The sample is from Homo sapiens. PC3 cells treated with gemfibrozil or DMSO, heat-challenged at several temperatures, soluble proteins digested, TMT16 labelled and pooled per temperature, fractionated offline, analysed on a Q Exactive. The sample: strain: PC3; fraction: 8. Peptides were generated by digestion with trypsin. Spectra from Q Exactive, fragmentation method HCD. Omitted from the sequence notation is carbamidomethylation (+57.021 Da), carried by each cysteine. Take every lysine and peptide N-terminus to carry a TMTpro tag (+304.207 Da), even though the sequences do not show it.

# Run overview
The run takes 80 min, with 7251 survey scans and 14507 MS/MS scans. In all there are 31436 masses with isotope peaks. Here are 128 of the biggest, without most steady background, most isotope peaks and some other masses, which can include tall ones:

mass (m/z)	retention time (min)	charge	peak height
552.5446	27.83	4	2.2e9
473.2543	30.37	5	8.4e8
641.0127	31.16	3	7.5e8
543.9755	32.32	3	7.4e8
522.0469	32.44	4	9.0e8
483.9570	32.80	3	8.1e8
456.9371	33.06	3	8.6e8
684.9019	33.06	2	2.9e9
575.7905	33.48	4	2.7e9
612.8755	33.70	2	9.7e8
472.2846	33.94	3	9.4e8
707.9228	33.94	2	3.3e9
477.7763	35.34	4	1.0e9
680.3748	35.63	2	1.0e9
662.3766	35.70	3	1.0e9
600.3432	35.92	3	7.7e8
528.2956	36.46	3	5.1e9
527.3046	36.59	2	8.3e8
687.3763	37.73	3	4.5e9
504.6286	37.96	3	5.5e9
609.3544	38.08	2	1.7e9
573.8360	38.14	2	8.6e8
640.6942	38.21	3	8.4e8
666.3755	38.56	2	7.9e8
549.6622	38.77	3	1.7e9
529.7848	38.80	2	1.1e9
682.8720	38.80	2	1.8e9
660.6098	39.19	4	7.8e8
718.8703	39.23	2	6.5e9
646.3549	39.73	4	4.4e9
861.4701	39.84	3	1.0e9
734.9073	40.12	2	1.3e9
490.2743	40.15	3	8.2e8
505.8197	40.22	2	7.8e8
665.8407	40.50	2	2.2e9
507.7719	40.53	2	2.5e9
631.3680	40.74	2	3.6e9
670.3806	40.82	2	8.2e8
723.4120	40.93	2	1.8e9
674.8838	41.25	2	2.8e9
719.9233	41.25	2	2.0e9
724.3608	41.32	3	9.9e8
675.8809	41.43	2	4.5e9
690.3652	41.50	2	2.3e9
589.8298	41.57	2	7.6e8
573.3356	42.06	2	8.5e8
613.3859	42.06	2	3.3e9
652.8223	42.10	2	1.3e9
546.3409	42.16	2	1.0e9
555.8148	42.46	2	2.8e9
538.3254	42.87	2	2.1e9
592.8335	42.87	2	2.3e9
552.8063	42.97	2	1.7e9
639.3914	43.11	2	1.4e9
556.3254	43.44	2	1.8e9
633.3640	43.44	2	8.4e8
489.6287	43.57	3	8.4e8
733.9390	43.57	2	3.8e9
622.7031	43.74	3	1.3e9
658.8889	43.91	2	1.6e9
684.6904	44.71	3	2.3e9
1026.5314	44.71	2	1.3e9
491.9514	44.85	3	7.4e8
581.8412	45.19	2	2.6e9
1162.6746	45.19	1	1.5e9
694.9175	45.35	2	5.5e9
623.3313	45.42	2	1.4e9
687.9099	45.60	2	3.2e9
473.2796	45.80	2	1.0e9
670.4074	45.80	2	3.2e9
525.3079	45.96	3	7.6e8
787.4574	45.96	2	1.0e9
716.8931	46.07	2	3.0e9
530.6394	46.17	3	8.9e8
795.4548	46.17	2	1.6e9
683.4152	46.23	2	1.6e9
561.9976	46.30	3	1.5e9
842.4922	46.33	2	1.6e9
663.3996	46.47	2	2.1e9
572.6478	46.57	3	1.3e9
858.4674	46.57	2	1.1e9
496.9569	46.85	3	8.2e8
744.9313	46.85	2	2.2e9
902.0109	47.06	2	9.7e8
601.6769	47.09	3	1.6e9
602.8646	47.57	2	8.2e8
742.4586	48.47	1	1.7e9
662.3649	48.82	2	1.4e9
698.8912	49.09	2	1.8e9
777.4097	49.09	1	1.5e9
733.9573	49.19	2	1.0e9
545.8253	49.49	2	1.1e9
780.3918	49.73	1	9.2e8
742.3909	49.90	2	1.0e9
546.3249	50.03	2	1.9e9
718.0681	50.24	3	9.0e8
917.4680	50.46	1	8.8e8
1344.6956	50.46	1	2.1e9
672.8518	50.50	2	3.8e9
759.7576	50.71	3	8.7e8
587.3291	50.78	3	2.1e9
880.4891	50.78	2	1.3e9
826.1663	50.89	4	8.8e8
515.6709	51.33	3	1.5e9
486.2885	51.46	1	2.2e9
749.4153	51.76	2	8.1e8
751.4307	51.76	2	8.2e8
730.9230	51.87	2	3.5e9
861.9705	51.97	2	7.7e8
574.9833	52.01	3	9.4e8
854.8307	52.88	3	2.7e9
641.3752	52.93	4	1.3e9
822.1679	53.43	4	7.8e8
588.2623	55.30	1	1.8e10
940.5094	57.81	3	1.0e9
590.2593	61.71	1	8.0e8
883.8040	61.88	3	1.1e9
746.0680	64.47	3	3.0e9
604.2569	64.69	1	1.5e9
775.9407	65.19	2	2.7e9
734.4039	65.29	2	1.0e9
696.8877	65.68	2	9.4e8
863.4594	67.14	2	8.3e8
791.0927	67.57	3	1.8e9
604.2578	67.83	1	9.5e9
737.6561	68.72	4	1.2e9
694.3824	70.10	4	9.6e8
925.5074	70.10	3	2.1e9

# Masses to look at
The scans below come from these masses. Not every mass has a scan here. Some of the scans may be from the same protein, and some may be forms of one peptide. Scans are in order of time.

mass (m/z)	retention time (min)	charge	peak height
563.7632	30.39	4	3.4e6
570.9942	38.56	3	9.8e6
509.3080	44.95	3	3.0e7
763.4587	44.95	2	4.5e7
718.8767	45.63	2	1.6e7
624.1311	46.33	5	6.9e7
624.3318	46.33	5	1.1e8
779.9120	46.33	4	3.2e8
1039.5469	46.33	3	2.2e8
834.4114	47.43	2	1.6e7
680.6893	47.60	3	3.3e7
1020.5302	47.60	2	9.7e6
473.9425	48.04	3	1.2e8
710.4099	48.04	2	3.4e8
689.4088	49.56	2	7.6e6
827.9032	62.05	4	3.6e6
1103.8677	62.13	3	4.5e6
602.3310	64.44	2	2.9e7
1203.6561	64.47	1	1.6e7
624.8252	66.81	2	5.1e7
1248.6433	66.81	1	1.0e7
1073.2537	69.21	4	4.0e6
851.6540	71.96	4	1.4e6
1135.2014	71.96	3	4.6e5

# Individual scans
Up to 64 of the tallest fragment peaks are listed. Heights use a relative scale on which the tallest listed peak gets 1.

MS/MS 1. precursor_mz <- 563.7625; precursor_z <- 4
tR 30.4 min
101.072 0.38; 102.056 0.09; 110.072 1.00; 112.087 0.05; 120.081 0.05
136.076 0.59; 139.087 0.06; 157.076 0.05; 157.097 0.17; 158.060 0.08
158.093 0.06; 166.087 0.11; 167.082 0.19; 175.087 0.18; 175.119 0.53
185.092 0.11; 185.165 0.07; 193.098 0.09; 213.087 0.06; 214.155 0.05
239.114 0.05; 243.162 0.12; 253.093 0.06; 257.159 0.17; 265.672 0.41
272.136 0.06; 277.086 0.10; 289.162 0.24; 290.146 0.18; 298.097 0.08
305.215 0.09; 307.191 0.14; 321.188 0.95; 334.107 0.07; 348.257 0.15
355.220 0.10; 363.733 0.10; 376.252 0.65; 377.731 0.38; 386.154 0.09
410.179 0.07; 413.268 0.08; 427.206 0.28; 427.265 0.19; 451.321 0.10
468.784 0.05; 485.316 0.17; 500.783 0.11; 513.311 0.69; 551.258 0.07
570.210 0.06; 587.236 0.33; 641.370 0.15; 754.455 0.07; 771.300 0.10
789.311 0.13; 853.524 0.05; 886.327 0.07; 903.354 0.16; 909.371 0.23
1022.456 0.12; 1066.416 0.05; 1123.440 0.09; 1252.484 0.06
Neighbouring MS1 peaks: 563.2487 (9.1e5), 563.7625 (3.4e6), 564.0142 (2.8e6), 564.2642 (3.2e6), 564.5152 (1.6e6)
Ranked matches:
1. AHQLVM(ox)EGYNW(ox)CHDR (good, 90%)
Fragment ions:
- imm. Q, 101.072
- imm. E, 102.056
- imm. H, 110.072
- imm. R-NH3, 112.087
- imm. Y, 136.076
- y1-NH3, 158.093
- y1, 175.119
- int HD, 253.093
- b2(2+), 257.159
- y2-H2O, 272.136
- int M(ox)E, 277.086
- y2, 290.146
- int CH, 298.097
- whole tag, 305.215
- b3(2+), 321.188
- int M(ox)EG, 334.107
- a1, 348.257
- b1, 376.252
- b4(2+), 377.731
- y5-H2O(2+), 386.154
- y3-NH3, 410.179
- y3, 427.206
- b5(2+), 427.265
- a2, 485.316
- b6(2+), 500.783
- b2, 513.311
- y4-NH3, 570.210
- y4, 587.236
- b3, 641.370
- b4, 754.455
- y5-H2O, 771.300
- y5, 789.311
- b5, 853.524
- y6-NH3, 886.327
- y6, 903.354
- y7, 1066.416
- y8, 1123.440
- y9, 1252.484

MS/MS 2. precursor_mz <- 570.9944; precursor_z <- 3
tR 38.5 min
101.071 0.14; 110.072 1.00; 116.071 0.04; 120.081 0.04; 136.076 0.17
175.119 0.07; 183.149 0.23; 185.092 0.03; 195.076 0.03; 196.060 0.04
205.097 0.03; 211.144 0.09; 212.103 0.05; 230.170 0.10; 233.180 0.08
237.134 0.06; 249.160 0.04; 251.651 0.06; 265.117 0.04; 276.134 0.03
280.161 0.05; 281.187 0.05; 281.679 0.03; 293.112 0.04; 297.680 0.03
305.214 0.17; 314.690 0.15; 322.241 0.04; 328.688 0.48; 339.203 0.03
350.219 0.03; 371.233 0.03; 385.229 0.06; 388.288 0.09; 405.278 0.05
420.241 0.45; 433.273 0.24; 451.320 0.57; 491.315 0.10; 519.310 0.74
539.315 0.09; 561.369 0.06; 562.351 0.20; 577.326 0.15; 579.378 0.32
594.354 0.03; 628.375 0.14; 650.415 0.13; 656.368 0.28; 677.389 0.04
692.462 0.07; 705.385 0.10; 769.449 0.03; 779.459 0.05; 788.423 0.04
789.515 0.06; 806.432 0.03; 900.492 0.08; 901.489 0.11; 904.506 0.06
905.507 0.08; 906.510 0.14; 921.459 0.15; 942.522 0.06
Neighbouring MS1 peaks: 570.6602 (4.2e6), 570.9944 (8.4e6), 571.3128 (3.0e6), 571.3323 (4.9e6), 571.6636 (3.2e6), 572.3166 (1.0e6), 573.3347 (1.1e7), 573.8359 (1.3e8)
Ranked matches:
1. DVHIYEAQK (firm, 99%)
Fragment ions:
- imm. Q, 101.071
- imm. H, 110.072
- imm. Y, 136.076
- int VH, 237.134
- int YE-CO, 265.117
- y2-NH3(2+), 281.679
- int YE, 293.112
- whole tag, 305.214
- b3(2+), 328.688
- int VHI, 350.219
- b4(2+), 385.229
- b1, 420.241
- y1, 451.320
- a2, 491.315
- b2, 519.310
- y2-H2O, 561.369
- y2-NH3, 562.351
- y2, 579.378
- a3, 628.375
- y3, 650.415
- b3, 656.368
- b4, 769.449
- y4, 779.459
- y5, 942.522

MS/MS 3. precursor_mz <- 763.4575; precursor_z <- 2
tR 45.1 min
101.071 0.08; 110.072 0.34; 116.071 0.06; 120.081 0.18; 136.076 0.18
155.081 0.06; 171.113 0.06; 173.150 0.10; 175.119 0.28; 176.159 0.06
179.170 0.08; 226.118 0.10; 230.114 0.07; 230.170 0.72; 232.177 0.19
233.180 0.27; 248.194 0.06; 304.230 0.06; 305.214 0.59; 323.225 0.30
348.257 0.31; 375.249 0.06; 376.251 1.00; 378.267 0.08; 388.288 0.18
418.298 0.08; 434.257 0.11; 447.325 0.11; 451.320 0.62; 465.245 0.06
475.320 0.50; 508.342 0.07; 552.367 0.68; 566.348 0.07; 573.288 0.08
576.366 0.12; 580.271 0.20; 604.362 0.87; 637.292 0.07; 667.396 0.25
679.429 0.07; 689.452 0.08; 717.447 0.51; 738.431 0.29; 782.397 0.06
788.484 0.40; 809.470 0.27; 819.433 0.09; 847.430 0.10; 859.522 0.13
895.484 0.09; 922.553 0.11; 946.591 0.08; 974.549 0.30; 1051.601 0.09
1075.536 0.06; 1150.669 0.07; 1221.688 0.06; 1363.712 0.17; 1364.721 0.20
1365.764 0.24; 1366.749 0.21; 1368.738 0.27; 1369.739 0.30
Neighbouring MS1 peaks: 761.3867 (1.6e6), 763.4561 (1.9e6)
Ranked matches:
1. AVELAAN(deam)TK (firm, 99%)
Fragment ions:
- whole tag, 305.214
- a1, 348.257
- b1, 376.251
- a2, 447.325
- y1, 451.320
- b2, 475.320
- y2, 552.367
- a3, 576.366
- b3, 604.362
- y3, 667.396
- a4, 689.452
- b4, 717.447
- y4, 738.431
- b5, 788.484
- y5, 809.470
- b6, 859.522
- y6, 922.553
- b7, 974.549
- y7, 1051.601
- y8, 1150.669

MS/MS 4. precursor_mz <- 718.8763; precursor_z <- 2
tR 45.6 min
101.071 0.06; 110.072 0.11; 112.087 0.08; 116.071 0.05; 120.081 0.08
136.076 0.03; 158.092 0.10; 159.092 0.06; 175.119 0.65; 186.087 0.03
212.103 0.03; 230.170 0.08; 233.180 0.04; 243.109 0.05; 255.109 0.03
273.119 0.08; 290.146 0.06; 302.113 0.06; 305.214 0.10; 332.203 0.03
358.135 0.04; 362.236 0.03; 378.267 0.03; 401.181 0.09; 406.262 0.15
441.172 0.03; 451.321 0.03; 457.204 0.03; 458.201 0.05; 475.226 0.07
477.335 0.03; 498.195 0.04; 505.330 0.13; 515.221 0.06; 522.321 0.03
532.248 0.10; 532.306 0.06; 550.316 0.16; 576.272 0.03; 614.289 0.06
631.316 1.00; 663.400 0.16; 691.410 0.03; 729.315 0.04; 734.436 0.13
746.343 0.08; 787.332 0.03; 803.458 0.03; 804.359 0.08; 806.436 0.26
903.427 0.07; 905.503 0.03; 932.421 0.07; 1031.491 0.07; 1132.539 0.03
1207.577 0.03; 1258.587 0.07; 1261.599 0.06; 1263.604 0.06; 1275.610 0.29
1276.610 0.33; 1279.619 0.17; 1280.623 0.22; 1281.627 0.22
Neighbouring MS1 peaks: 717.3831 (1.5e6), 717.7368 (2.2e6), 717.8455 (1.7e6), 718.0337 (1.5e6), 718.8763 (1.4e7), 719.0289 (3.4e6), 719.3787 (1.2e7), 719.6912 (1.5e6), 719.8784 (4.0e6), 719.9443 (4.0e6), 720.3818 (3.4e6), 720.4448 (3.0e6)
Ranked matches:
1. TVWDVGGQDR (firm, 99%)
Fragment ions:
- imm. Q, 101.071
- imm. R-NH3, 112.087
- y1-NH3, 158.092
- imm. W, 159.092
- y1, 175.119
- int GQ, 186.087
- int GGQ, 243.109
- y2-NH3, 273.119
- y2, 290.146
- int WD, 302.113
- whole tag, 305.214
- int GGQD, 358.135
- a1, 378.267
- y3-NH3, 401.181
- b1, 406.262
- y4-NH3, 458.201
- y4, 475.226
- a2, 477.335
- b2, 505.330
- y5-NH3, 515.221
- y5, 532.248
- y6-NH3, 614.289
- y6, 631.316
- b3, 691.410
- y7-NH3, 729.315
- y7, 746.343
- b4, 806.436
- b5, 905.503
- y8, 932.421
- y9, 1031.491

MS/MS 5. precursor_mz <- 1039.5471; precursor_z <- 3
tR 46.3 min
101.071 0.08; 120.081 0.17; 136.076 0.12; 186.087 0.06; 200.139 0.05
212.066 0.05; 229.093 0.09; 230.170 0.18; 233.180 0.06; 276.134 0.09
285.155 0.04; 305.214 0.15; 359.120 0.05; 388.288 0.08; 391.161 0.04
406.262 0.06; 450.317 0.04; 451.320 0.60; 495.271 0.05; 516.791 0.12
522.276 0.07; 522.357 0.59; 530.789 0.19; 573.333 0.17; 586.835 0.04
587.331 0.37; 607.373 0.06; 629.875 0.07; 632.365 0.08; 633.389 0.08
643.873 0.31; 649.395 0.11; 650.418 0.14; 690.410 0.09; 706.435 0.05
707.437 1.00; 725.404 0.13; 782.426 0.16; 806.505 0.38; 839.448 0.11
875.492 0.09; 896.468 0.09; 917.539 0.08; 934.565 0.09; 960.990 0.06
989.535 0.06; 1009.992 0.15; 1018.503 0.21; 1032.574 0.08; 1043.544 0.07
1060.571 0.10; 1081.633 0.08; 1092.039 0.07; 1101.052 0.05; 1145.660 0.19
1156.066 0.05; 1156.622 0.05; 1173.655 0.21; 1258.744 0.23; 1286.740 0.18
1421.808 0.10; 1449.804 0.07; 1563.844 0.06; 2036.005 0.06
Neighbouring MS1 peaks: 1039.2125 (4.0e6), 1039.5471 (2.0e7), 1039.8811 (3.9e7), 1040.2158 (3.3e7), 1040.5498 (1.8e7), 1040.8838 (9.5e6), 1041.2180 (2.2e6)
Ranked matches:
1. TSRPENAIIYNNNEDFQVGQAK (firm, 99%)
Fragment ions:
- imm. Q, 101.071
- imm. F, 120.081
- imm. Y, 136.076
- int NA, 186.087
- int NN, 229.093
- int FQ, 276.134
- int QVG, 285.155
- whole tag, 305.214
- int NED, 359.120
- int DFQ, 391.161
- b1, 406.262
- y1, 451.320
- b6(2+), 495.271
- b7-NH3(2+), 522.276
- y2, 522.357
- b7(2+), 530.789
- b8(2+), 587.331
- b3-NH3, 632.365
- y3-NH3, 633.389
- b9(2+), 643.873
- b3, 649.395
- y3, 650.418
- y4-NH3, 690.410
- y4, 707.437
- b10(2+), 725.404
- b11(2+), 782.426
- y5, 806.505
- b12(2+), 839.448
- b5, 875.492
- b13(2+), 896.468
- y6-NH3, 917.539
- y6, 934.565
- b14(2+), 960.990
- b6, 989.535
- b15-NH3(2+), 1009.992
- b15(2+), 1018.503
- a7, 1032.574
- b7-NH3, 1043.544
- b7, 1060.571
- y7, 1081.633
- b16(2+), 1092.039
- a8, 1145.660
- b17(2+), 1156.066
- b8-NH3, 1156.622
- b8, 1173.655
- a9, 1258.744
- b9, 1286.740
- a10, 1421.808
- b10, 1449.804
- b11, 1563.844
- b15, 2036.005

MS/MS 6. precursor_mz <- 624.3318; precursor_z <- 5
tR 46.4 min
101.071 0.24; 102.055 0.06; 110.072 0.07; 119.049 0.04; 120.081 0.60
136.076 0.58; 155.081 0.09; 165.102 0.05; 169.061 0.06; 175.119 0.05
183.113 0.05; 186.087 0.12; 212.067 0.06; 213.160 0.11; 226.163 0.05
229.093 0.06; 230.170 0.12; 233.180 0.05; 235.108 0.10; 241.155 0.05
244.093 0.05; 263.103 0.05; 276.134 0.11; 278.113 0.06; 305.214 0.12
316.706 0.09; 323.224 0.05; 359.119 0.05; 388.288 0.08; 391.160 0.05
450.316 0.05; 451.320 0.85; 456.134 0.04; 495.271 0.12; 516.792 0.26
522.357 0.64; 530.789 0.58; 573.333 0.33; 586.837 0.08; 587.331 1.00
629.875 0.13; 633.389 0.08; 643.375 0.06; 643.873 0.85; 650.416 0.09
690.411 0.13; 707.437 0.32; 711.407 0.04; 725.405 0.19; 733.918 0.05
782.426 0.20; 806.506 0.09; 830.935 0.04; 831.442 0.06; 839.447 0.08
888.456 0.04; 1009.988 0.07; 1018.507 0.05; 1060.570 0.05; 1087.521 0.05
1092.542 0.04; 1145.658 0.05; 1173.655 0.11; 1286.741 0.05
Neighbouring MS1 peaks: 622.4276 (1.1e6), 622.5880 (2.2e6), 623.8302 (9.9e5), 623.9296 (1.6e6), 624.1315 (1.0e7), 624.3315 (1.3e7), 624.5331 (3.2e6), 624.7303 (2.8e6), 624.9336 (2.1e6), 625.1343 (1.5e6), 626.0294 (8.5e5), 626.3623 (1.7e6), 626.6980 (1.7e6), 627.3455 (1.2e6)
Ranked matches:
1. TSRPENAIIYNNNEDFQVGQAK via the M+1 peak (firm, 99%)
Fragment ions:
- imm. Q, 101.071
- imm. E, 102.055
- imm. F, 120.081
- imm. Y, 136.076
- int NA, 186.087
- y1(2+), 226.163
- int NN, 229.093
- int DF-CO, 235.108
- int EN, 244.093
- int DF, 263.103
- int FQ, 276.134
- int YN, 278.113
- whole tag, 305.214
- int NED, 359.119
- int DFQ, 391.160
- y1, 451.320
- b6(2+), 495.271
- y2, 522.357
- b7(2+), 530.789
- b8(2+), 587.331
- y3-NH3, 633.389
- b9(2+), 643.873
- y3, 650.416
- y4-NH3, 690.411
- y4, 707.437
- b10(2+), 725.405
- b11(2+), 782.426
- y5, 806.506
- b12-NH3(2+), 830.935
- b12-NH3(2+)+i, 831.442
- b12(2+), 839.447
- b15-NH3(2+), 1009.988
- b15(2+), 1018.507
- b7, 1060.570
- a8, 1145.658
- b8, 1173.655
- b9, 1286.741

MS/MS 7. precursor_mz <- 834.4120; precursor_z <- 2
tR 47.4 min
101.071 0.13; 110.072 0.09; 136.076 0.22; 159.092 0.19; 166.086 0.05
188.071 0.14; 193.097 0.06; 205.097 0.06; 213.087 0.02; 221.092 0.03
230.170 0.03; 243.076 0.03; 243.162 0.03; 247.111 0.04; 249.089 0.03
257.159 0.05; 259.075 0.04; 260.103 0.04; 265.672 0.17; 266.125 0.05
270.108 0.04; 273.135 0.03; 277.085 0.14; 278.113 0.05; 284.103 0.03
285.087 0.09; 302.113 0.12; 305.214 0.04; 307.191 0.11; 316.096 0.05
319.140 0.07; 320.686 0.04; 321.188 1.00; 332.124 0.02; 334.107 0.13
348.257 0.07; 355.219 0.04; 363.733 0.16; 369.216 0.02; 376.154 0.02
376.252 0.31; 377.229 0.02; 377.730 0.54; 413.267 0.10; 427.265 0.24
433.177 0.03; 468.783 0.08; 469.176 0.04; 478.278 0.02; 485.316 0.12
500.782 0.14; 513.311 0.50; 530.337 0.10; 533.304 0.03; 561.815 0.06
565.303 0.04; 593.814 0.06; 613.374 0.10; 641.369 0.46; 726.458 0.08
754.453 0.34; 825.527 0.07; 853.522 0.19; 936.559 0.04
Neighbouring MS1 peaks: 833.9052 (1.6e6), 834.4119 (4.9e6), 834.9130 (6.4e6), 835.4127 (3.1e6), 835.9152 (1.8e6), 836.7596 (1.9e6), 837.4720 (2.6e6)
Relative to scan 1, the neutral mass is about 584.21 Da lighter. The peaks in common include scan 1's b1, b2, b3, b4, b5, b5(2+) and b6(2+). Moved by the same mass: scan 1's y5 to 205.097 (y1 here), y6 to 319.140 (y2 here).
Ranked matches:
1. AHQLVM(ox)EGYNW (firm, 99%)
Fragment ions:
- imm. Q, 101.071
- imm. H, 110.072
- imm. Y, 136.076
- imm. W, 159.092
- int GY-CO, 193.097
- y1, 205.097
- int GY, 221.092
- int VM(ox), 247.111
- int M(ox)E-CO, 249.089
- int M(ox)E-H2O, 259.075
- int HQ, 266.125
- int M(ox)E, 277.085
- int YN, 278.113
- y2-NH3, 302.113
- whole tag, 305.214
- int M(ox)EG-H2O, 316.096
- y2, 319.140
- int M(ox)EG, 334.107
- a1, 348.257
- int VM(ox)E, 376.154
- b1, 376.252
- b5(2+), 427.265
- int VM(ox)EG, 433.177
- int HQLV, 478.278
- a2, 485.316
- b6(2+), 500.782
- b2, 513.311
- b7(2+), 565.303
- b8(2+), 593.814
- a3, 613.374
- b3, 641.369
- a4, 726.458
- b4, 754.453
- a5, 825.527
- b5, 853.522
- b6-CH4SO, 936.559

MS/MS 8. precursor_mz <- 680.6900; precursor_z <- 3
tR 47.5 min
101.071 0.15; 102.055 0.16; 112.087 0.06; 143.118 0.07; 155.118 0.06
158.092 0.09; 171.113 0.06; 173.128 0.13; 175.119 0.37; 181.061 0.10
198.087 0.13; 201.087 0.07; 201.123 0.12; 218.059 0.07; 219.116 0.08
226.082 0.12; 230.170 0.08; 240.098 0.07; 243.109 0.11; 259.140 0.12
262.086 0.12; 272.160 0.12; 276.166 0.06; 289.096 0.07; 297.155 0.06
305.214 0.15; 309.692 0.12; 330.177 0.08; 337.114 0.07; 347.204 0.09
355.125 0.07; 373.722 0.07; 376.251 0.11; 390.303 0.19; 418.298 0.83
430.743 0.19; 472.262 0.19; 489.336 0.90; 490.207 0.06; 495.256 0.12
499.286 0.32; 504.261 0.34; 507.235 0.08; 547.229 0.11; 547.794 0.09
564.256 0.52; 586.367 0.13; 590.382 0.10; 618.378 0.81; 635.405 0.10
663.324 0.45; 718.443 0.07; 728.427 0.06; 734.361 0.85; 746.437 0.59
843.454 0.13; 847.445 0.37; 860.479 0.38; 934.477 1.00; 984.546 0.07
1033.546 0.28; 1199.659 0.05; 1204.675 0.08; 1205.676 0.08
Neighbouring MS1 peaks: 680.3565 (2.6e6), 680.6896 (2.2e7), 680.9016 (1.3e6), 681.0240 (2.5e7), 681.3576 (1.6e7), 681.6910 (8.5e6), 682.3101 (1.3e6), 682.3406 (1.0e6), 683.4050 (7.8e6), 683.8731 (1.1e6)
Ranked matches:
1. IAEQNM(ox)VSIAVGCATR (firm, 99%)
Fragment ions:
- imm. Q, 101.071
- imm. E, 102.055
- imm. R-NH3, 112.087
- int AV-CO, 143.118
- y1-NH3, 158.092
- int AV, 171.113
- int SI-CO, 173.128
- y1, 175.119
- int AE, 201.087
- int SI, 201.123
- int GC, 218.059
- int QN, 243.109
- y2-NH3, 259.140
- int NM(ox), 262.086
- int SIA, 272.160
- y2, 276.166
- int GCA, 289.096
- whole tag, 305.214
- y3-NH3, 330.177
- y3, 347.204
- a1, 390.303
- b1, 418.298
- b2, 489.336
- y4-NH3, 490.207
- y4, 507.235
- y5-NH3, 547.229
- y5, 564.256
- a3, 590.382
- b3, 618.378
- y6, 663.324
- a4, 718.443
- b4-H2O, 728.427
- y7, 734.361
- b4, 746.437
- b5-NH3, 843.454
- y8, 847.445
- b5, 860.479
- y9, 934.477
- y10, 1033.546

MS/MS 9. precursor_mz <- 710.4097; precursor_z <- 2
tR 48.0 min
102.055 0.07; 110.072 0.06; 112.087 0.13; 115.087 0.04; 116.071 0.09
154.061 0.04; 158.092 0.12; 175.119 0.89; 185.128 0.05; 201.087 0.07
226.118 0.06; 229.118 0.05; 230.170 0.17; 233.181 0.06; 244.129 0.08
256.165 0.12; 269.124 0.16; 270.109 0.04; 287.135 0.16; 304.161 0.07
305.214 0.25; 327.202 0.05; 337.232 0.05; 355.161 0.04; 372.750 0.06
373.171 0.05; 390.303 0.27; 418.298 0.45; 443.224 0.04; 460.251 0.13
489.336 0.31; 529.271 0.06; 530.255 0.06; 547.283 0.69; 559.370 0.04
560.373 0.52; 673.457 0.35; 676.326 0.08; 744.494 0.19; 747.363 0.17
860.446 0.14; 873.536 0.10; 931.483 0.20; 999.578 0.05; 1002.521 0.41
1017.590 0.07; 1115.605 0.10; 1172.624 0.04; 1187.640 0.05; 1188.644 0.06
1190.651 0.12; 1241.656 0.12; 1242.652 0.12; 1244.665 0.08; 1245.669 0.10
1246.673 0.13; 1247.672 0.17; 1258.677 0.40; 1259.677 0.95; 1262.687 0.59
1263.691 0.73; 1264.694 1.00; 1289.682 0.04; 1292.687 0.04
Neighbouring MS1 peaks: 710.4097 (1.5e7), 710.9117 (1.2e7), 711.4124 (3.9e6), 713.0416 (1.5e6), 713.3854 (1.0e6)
Ranked matches:
1. LAAIAESGVER (firm, 99%)
Fragment ions:
- imm. E, 102.055
- imm. R-NH3, 112.087
- y1-NH3, 158.092
- y1, 175.119
- int AI, 185.128
- int AE, 201.087
- int SGV-H2O, 226.118
- int VE, 229.118
- int SGV, 244.129
- int AAI, 256.165
- y2-NH3, 287.135
- y2, 304.161
- whole tag, 305.214
- int AAIA, 327.202
- int ESGV, 373.171
- a1, 390.303
- b1, 418.298
- y4-NH3, 443.224
- y4, 460.251
- b2, 489.336
- y5-H2O, 529.271
- y5-NH3, 530.255
- y5, 547.283
- b3, 560.373
- b4, 673.457
- y6, 676.326
- b5, 744.494
- y7, 747.363
- y8, 860.446
- b6, 873.536
- y9, 931.483
- b8-H2O, 999.578
- y10, 1002.521
- b8, 1017.590

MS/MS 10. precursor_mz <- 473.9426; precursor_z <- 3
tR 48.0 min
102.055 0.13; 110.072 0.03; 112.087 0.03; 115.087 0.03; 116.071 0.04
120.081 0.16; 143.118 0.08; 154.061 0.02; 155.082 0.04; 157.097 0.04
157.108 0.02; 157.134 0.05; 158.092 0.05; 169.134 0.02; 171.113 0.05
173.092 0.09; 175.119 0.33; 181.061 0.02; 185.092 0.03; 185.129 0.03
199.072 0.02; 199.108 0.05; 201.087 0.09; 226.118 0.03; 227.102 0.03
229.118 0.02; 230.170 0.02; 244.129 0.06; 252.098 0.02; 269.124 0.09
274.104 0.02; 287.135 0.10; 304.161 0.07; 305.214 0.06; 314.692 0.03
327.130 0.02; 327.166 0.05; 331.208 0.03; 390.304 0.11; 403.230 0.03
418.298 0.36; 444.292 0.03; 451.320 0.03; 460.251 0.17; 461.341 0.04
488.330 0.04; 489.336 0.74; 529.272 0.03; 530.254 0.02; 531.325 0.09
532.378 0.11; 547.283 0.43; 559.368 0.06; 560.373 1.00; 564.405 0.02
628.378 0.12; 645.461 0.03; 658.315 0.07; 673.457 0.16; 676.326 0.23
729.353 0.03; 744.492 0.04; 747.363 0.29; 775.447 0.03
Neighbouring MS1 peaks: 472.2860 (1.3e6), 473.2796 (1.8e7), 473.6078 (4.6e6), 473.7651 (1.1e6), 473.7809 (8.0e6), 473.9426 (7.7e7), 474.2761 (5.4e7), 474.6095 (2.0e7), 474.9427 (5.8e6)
The same neutral mass as scan 9, in a different charge state and at about the same time. The peaks in common include that scan's b4, b5, y1, y2, y4, y5, y6 and y7.
Ranked matches:
1. LAAIAESGVER (firm, 99%)
Fragment ions:
- imm. E, 102.055
- imm. R-NH3, 112.087
- int GV, 157.097
- y1-H2O, 157.108
- int AI-CO, 157.134
- y1-NH3, 158.092
- int AE-CO, 173.092
- y1, 175.119
- int AI, 185.129
- int AE, 201.087
- int SGV-H2O, 226.118
- int VE, 229.118
- int SGV, 244.129
- int ESG, 274.104
- y2-NH3, 287.135
- y2, 304.161
- whole tag, 305.214
- a1, 390.304
- y3, 403.230
- b1, 418.298
- y4, 460.251
- a2, 461.341
- b2, 489.336
- y5-H2O, 529.272
- y5-NH3, 530.254
- a3, 532.378
- y5, 547.283
- b3, 560.373
- a4, 645.461
- y6-H2O, 658.315
- b4, 673.457
- y6, 676.326
- y7-H2O, 729.353
- b5, 744.492
- y7, 747.363

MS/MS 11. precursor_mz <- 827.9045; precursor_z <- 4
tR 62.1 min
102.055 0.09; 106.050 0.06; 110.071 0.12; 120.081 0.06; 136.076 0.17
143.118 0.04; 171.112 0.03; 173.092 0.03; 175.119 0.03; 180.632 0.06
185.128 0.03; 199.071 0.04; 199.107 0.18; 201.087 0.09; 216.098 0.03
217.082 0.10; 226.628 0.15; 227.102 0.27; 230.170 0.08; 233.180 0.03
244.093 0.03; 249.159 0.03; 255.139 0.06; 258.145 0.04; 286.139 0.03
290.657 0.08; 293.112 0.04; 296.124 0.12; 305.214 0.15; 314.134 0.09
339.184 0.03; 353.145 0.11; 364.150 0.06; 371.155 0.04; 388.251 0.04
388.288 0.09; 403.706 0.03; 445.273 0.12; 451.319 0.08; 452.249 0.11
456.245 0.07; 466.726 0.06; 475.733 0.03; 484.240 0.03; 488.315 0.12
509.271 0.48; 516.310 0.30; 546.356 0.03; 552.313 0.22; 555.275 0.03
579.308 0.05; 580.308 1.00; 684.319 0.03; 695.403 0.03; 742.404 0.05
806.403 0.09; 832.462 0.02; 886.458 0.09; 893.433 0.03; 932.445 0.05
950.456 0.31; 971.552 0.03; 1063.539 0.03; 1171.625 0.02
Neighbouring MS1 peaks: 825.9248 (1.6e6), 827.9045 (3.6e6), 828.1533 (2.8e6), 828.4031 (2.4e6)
Ranked matches:
1. M(ox)GAPESGLAEYLFDKHTLGDSDNES via the M+1 peak (good, 90%)
Fragment ions:
- imm. E, 102.055
- y1, 106.050
- imm. H, 110.071
- imm. F, 120.081
- imm. Y, 136.076
- int GL-CO, 143.118
- int GL, 171.112
- int AE-CO, 173.092
- int LA, 185.128
- int PE-CO, 199.107
- int AE, 201.087
- int NE-CO, 216.098
- y2-H2O, 217.082
- int PE, 227.102
- int NE, 244.093
- int SGL, 258.145
- int LGD, 286.139
- int EY, 293.112
- int PES-H2O, 296.124
- whole tag, 305.214
- int PES, 314.134
- int AEY, 364.150
- int PESG, 371.155
- b2-CH4SO, 445.273
- b1, 452.249
- int PESGL, 484.240
- b2, 509.271
- b3-CH4SO, 516.310
- a3, 552.313
- int PESGLA, 555.275
- b3, 580.308
- int FDK, 695.403
- b5-CH4SO, 742.404
- b5, 806.403
- int FDKH, 832.462
- b7-CH4SO, 886.458
- b6, 893.433
- b7-H2O, 932.445
- b7, 950.456
- b8, 1063.539

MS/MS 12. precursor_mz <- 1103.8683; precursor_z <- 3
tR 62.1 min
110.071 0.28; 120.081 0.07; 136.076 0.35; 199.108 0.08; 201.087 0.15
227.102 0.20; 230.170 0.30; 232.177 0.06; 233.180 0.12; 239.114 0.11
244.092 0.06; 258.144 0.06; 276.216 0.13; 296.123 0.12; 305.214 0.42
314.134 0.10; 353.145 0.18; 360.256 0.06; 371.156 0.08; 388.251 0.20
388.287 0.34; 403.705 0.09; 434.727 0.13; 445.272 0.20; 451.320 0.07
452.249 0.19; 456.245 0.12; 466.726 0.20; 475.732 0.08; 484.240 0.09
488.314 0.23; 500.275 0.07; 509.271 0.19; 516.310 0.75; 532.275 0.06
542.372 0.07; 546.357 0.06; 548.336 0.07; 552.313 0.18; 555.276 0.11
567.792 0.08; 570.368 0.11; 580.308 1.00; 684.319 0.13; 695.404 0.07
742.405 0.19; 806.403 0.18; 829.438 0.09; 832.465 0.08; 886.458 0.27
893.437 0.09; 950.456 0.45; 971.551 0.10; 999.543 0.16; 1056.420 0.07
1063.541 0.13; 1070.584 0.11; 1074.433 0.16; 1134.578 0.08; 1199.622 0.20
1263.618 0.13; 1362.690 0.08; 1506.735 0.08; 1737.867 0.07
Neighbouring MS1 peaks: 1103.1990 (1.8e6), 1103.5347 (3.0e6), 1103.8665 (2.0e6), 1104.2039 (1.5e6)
Ranked matches:
1. M(ox)GAPESGLAEYLFDKHTLGDSDNES via the M+2 peak (good, 90%)
Fragment ions:
- imm. H, 110.071
- imm. F, 120.081
- imm. Y, 136.076
- int SGL, 258.144
- int PES-H2O, 296.123
- whole tag, 305.214
- int PES, 314.134
- int PESG, 371.156
- b2-CH4SO, 445.272
- b1, 452.249
- int PESGL, 484.240
- b2, 509.271
- b3-CH4SO, 516.310
- a3, 552.313
- int PESGLA, 555.276
- b3, 580.308
- int FDK, 695.404
- b5-CH4SO, 742.405
- b5, 806.403
- b6-CH4SO, 829.438
- int FDKH, 832.465
- b7-CH4SO, 886.458
- b6, 893.437
- b7, 950.456
- b8-CH4SO, 999.543
- y10-H2O, 1056.420
- b8, 1063.541
- b9-CH4SO, 1070.584
- y10, 1074.433
- b9, 1134.578
- b10-CH4SO, 1199.622
- b10, 1263.618
- b11-CH4SO, 1362.690
- y11, 1506.735
- b14-CH4SO, 1737.867

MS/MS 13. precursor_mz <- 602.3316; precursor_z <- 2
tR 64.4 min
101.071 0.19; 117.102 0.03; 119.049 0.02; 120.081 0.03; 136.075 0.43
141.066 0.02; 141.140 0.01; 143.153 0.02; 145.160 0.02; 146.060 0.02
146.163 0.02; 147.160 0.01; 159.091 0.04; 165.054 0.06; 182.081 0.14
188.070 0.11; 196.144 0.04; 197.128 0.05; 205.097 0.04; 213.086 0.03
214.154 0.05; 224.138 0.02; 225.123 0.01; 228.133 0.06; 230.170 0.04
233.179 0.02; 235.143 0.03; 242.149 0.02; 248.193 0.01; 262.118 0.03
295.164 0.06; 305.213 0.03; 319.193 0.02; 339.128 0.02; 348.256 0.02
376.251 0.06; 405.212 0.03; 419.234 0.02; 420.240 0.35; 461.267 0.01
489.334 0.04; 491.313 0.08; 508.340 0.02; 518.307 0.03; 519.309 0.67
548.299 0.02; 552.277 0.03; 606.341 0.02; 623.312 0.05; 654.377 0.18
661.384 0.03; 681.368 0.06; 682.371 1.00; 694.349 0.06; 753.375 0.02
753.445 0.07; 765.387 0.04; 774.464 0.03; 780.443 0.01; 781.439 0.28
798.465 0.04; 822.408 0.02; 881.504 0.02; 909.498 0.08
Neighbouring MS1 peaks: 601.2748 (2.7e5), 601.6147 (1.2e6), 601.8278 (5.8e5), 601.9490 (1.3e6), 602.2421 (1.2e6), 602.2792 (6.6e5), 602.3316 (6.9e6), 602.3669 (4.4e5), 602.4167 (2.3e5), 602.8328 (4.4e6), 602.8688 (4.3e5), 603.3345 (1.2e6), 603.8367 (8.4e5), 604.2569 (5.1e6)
Ranked matches:
1. DVYVQLY (firm, 98%)
Fragment ions:
- imm. Q, 101.071
- imm. Y, 136.075
- y1, 182.081
- int QL-CO, 214.154
- int VQ, 228.133
- int QL, 242.149
- y2, 295.164
- whole tag, 305.213
- y3-H2O, 405.212
- b1, 420.240
- a2, 491.313
- b2, 519.309
- a3, 654.377
- b3, 682.371
- a4, 753.445
- b4, 781.439
- a5, 881.504
- b5, 909.498

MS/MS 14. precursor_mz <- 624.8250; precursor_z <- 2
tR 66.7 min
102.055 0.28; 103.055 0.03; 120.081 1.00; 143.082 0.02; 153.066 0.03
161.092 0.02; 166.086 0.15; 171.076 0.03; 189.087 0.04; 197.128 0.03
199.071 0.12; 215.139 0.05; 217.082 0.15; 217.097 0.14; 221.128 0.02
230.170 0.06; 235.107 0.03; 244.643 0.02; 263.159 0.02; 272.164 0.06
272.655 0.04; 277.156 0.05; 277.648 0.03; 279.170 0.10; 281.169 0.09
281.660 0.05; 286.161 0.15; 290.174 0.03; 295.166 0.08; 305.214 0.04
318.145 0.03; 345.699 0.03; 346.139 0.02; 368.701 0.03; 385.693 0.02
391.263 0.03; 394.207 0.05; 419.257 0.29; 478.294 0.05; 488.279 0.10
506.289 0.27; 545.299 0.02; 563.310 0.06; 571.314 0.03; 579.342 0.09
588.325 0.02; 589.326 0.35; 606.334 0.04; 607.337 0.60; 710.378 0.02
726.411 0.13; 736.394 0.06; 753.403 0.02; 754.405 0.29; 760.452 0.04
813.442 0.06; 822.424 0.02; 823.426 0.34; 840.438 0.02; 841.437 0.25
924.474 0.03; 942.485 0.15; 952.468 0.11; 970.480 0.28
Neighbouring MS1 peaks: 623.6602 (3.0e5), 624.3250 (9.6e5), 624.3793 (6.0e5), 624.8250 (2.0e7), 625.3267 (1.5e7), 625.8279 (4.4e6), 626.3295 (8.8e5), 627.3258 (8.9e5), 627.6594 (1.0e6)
Ranked matches:
1. NSTFSEIF (firm, 99%)
Fragment ions:
- imm. E, 102.055
- imm. F, 120.081
- int ST-CO, 161.092
- y1, 166.086
- int ST-H2O, 171.076
- int ST, 189.087
- int SE-H2O, 199.071
- int SE, 217.082
- int FS-H2O, 217.097
- int FS, 235.107
- y2, 279.170
- whole tag, 305.214
- a1, 391.263
- b1, 419.257
- a2, 478.294
- b2-H2O, 488.279
- b2, 506.289
- a3, 579.342
- b3-H2O, 589.326
- b3, 607.337
- a4, 726.411
- b4-H2O, 736.394
- b4, 754.405
- a5, 813.442
- b5-H2O, 823.426
- b5, 841.437
- a6, 942.485
- b6-H2O, 952.468
- b6, 970.480

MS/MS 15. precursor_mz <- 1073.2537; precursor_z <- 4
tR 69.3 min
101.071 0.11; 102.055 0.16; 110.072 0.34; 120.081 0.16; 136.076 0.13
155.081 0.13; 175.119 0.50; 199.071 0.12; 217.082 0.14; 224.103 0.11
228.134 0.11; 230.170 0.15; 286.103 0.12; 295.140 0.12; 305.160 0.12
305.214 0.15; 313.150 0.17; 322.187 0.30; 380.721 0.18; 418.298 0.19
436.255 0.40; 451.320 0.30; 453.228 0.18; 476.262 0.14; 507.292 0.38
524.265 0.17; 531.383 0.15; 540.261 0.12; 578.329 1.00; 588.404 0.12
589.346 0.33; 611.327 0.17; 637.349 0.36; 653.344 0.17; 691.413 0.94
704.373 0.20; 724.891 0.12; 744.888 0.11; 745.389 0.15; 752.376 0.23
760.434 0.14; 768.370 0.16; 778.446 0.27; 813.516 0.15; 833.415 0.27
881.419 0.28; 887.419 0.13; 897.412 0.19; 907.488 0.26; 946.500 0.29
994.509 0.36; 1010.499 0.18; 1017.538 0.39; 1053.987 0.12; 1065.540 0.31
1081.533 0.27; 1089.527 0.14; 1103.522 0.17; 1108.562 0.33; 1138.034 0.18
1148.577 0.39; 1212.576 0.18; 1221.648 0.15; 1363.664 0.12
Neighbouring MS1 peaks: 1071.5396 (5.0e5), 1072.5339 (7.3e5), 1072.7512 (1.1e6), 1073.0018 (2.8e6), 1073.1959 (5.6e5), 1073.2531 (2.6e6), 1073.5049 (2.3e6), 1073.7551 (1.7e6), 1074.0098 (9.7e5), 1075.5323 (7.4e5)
Ranked matches:
1. MAAISESNINLCGSHCGVSIGEDGPSQMALEDLAM(ox)FR via the M+2 peak (fair, 70%)
2. MAAISESNINLCGSHCGVSIGEDGPSQM(ox)ALEDLAMFR via the M+2 peak (speculative, 25%)
Localization is not certain.
Fragment ions, assuming the first:
- imm. Q, 101.071
- imm. E, 102.055
- imm. H, 110.072
- imm. F, 120.081
- int GP, 155.081
- y1, 175.119
- int SE-H2O, 199.071
- int SE, 217.082
- int NI, 228.134
- int PSQ-H2O, 295.140
- y2-NH3, 305.160
- whole tag, 305.214
- int PSQ, 313.150
- y2, 322.187
- b1, 436.255
- y4-CH4SO, 476.262
- b2, 507.292
- y4, 540.261
- b3, 578.329
- y5-CH4SO, 589.346
- y5, 653.344
- b4, 691.413
- y6-CH4SO, 704.373
- b5-H2O, 760.434
- y6, 768.370
- b5, 778.446
- y7-CH4SO, 833.415
- y7, 897.412
- b6, 907.488
- y8-CH4SO, 946.500
- y8, 1010.499
- y9-CH4SO, 1017.538
- b17(2+), 1053.987
- y9, 1081.533
- b18(2+), 1103.522
- b8, 1108.562
- b19-H2O(2+), 1138.034
- y10-CH4SO, 1148.577
- y10, 1212.576
- b9, 1221.648
- y12-CH4SO, 1363.664

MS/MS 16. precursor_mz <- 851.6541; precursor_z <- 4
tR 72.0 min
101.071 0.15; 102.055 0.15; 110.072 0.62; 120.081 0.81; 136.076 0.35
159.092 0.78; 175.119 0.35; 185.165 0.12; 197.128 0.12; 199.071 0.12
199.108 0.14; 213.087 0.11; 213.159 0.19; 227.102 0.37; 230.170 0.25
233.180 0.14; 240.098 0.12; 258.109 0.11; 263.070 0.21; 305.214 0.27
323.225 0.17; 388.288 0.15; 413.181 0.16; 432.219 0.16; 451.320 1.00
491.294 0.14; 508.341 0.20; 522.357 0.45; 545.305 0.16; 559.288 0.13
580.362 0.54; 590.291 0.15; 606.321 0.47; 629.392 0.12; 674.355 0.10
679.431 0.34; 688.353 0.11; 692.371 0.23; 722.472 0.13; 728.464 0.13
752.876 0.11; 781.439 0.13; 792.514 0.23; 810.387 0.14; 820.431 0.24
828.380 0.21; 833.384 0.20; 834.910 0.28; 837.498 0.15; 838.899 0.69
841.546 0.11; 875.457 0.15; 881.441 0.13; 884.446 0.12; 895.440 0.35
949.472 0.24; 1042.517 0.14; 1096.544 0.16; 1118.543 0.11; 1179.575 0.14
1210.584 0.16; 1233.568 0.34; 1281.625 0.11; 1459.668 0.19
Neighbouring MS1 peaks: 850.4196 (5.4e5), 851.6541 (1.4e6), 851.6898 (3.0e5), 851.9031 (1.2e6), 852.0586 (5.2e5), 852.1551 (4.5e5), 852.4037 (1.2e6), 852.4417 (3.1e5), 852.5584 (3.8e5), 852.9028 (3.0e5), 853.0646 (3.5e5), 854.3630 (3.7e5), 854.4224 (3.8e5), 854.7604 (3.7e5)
Ranked matches:
1. FTLDCTHPVEDGIM(ox)DAANFEQFLQER (firm, 99%)
Fragment ions:
- imm. Q, 101.071
- imm. E, 102.055
- imm. H, 110.072
- imm. F, 120.081
- y1, 175.119
- int DAA, 258.109
- whole tag, 305.214
- y3, 432.219
- y4, 545.305
- b7(2+), 590.291
- y5-H2O, 674.355
- b9(2+), 688.353
- y5, 692.371
- b10(2+), 752.876
- b4, 781.439
- b11(2+), 810.387
- y6, 820.431
- b12(2+), 838.899
- b13(2+), 895.440
- y7, 949.472
- b6, 1042.517
- y8, 1096.544
- b7, 1179.575
- y9, 1210.584
- y10, 1281.625

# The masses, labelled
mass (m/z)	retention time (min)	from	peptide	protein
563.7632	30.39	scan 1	AHQLVM(ox)EGYNW(ox)CHDR	PPP2CA (or a close relative)
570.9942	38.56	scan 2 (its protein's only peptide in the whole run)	DVHIYEAQK	METTL21A (rests on one peptide)
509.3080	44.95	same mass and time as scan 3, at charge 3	AVELAAN(deam)TK	TKT
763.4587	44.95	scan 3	AVELAAN(deam)TK	TKT
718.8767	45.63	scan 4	TVWDVGGQDR	ARF4
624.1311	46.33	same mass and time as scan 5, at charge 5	TSRPENAIIYNNNEDFQVGQAK	TKT
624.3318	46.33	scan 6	TSRPENAIIYNNNEDFQVGQAK via the M+1 peak	TKT
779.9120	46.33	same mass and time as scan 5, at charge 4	TSRPENAIIYNNNEDFQVGQAK	TKT
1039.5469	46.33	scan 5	TSRPENAIIYNNNEDFQVGQAK	TKT
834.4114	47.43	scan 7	AHQLVM(ox)EGYNW	PPP2CA (or a close relative)
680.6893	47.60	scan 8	IAEQNM(ox)VSIAVGCATR	TKT
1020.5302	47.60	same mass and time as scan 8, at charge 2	IAEQNM(ox)VSIAVGCATR	TKT
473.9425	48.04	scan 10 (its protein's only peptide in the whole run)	LAAIAESGVER	PSMB6 (rests on one peptide)
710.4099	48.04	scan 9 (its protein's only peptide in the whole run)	LAAIAESGVER	PSMB6 (rests on one peptide)
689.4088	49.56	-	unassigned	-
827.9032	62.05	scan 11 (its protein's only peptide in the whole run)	M(ox)GAPESGLAEYLFDKHTLGDSDNES via the M+1 peak	FTH1 (rests on one peptide)
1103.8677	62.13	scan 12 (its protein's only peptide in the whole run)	M(ox)GAPESGLAEYLFDKHTLGDSDNES via the M+2 peak	FTH1 (rests on one peptide)
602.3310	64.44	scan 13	DVYVQLY	TMPO
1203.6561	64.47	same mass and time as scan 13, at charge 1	DVYVQLY	TMPO
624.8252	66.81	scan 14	NSTFSEIF	TKT (or a close relative)
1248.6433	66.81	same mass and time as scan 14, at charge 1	NSTFSEIF	TKT (or a close relative)
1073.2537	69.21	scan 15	MAAISESNINLCGSHCGVSIGEDGPSQMALEDLAM(ox)FR via the M+2 peak (site uncertain)	TKT
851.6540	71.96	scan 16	FTLDCTHPVEDGIM(ox)DAANFEQFLQER	RPL22
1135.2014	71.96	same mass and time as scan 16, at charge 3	FTLDCTHPVEDGIM(ox)DAANFEQFLQER	RPL22

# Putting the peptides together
- Scans 1 and 7: 2 peptides of Serine/threonine-protein phosphatase 2A catalytic subunit alpha isoform (PPP2CA, P67775). These scans cover residues 240-254 of its 309 residues. Each could also come from a close relative.
- Scans 3, 5, 6, 8, 14 and 15: 5 peptides of Transketolase (TKT, P29401). These scans cover residues 344-351, 364-379, 402-438, 457-465 and 472-493 of its 623 residues. 1 of the peptides could also come from a close relative.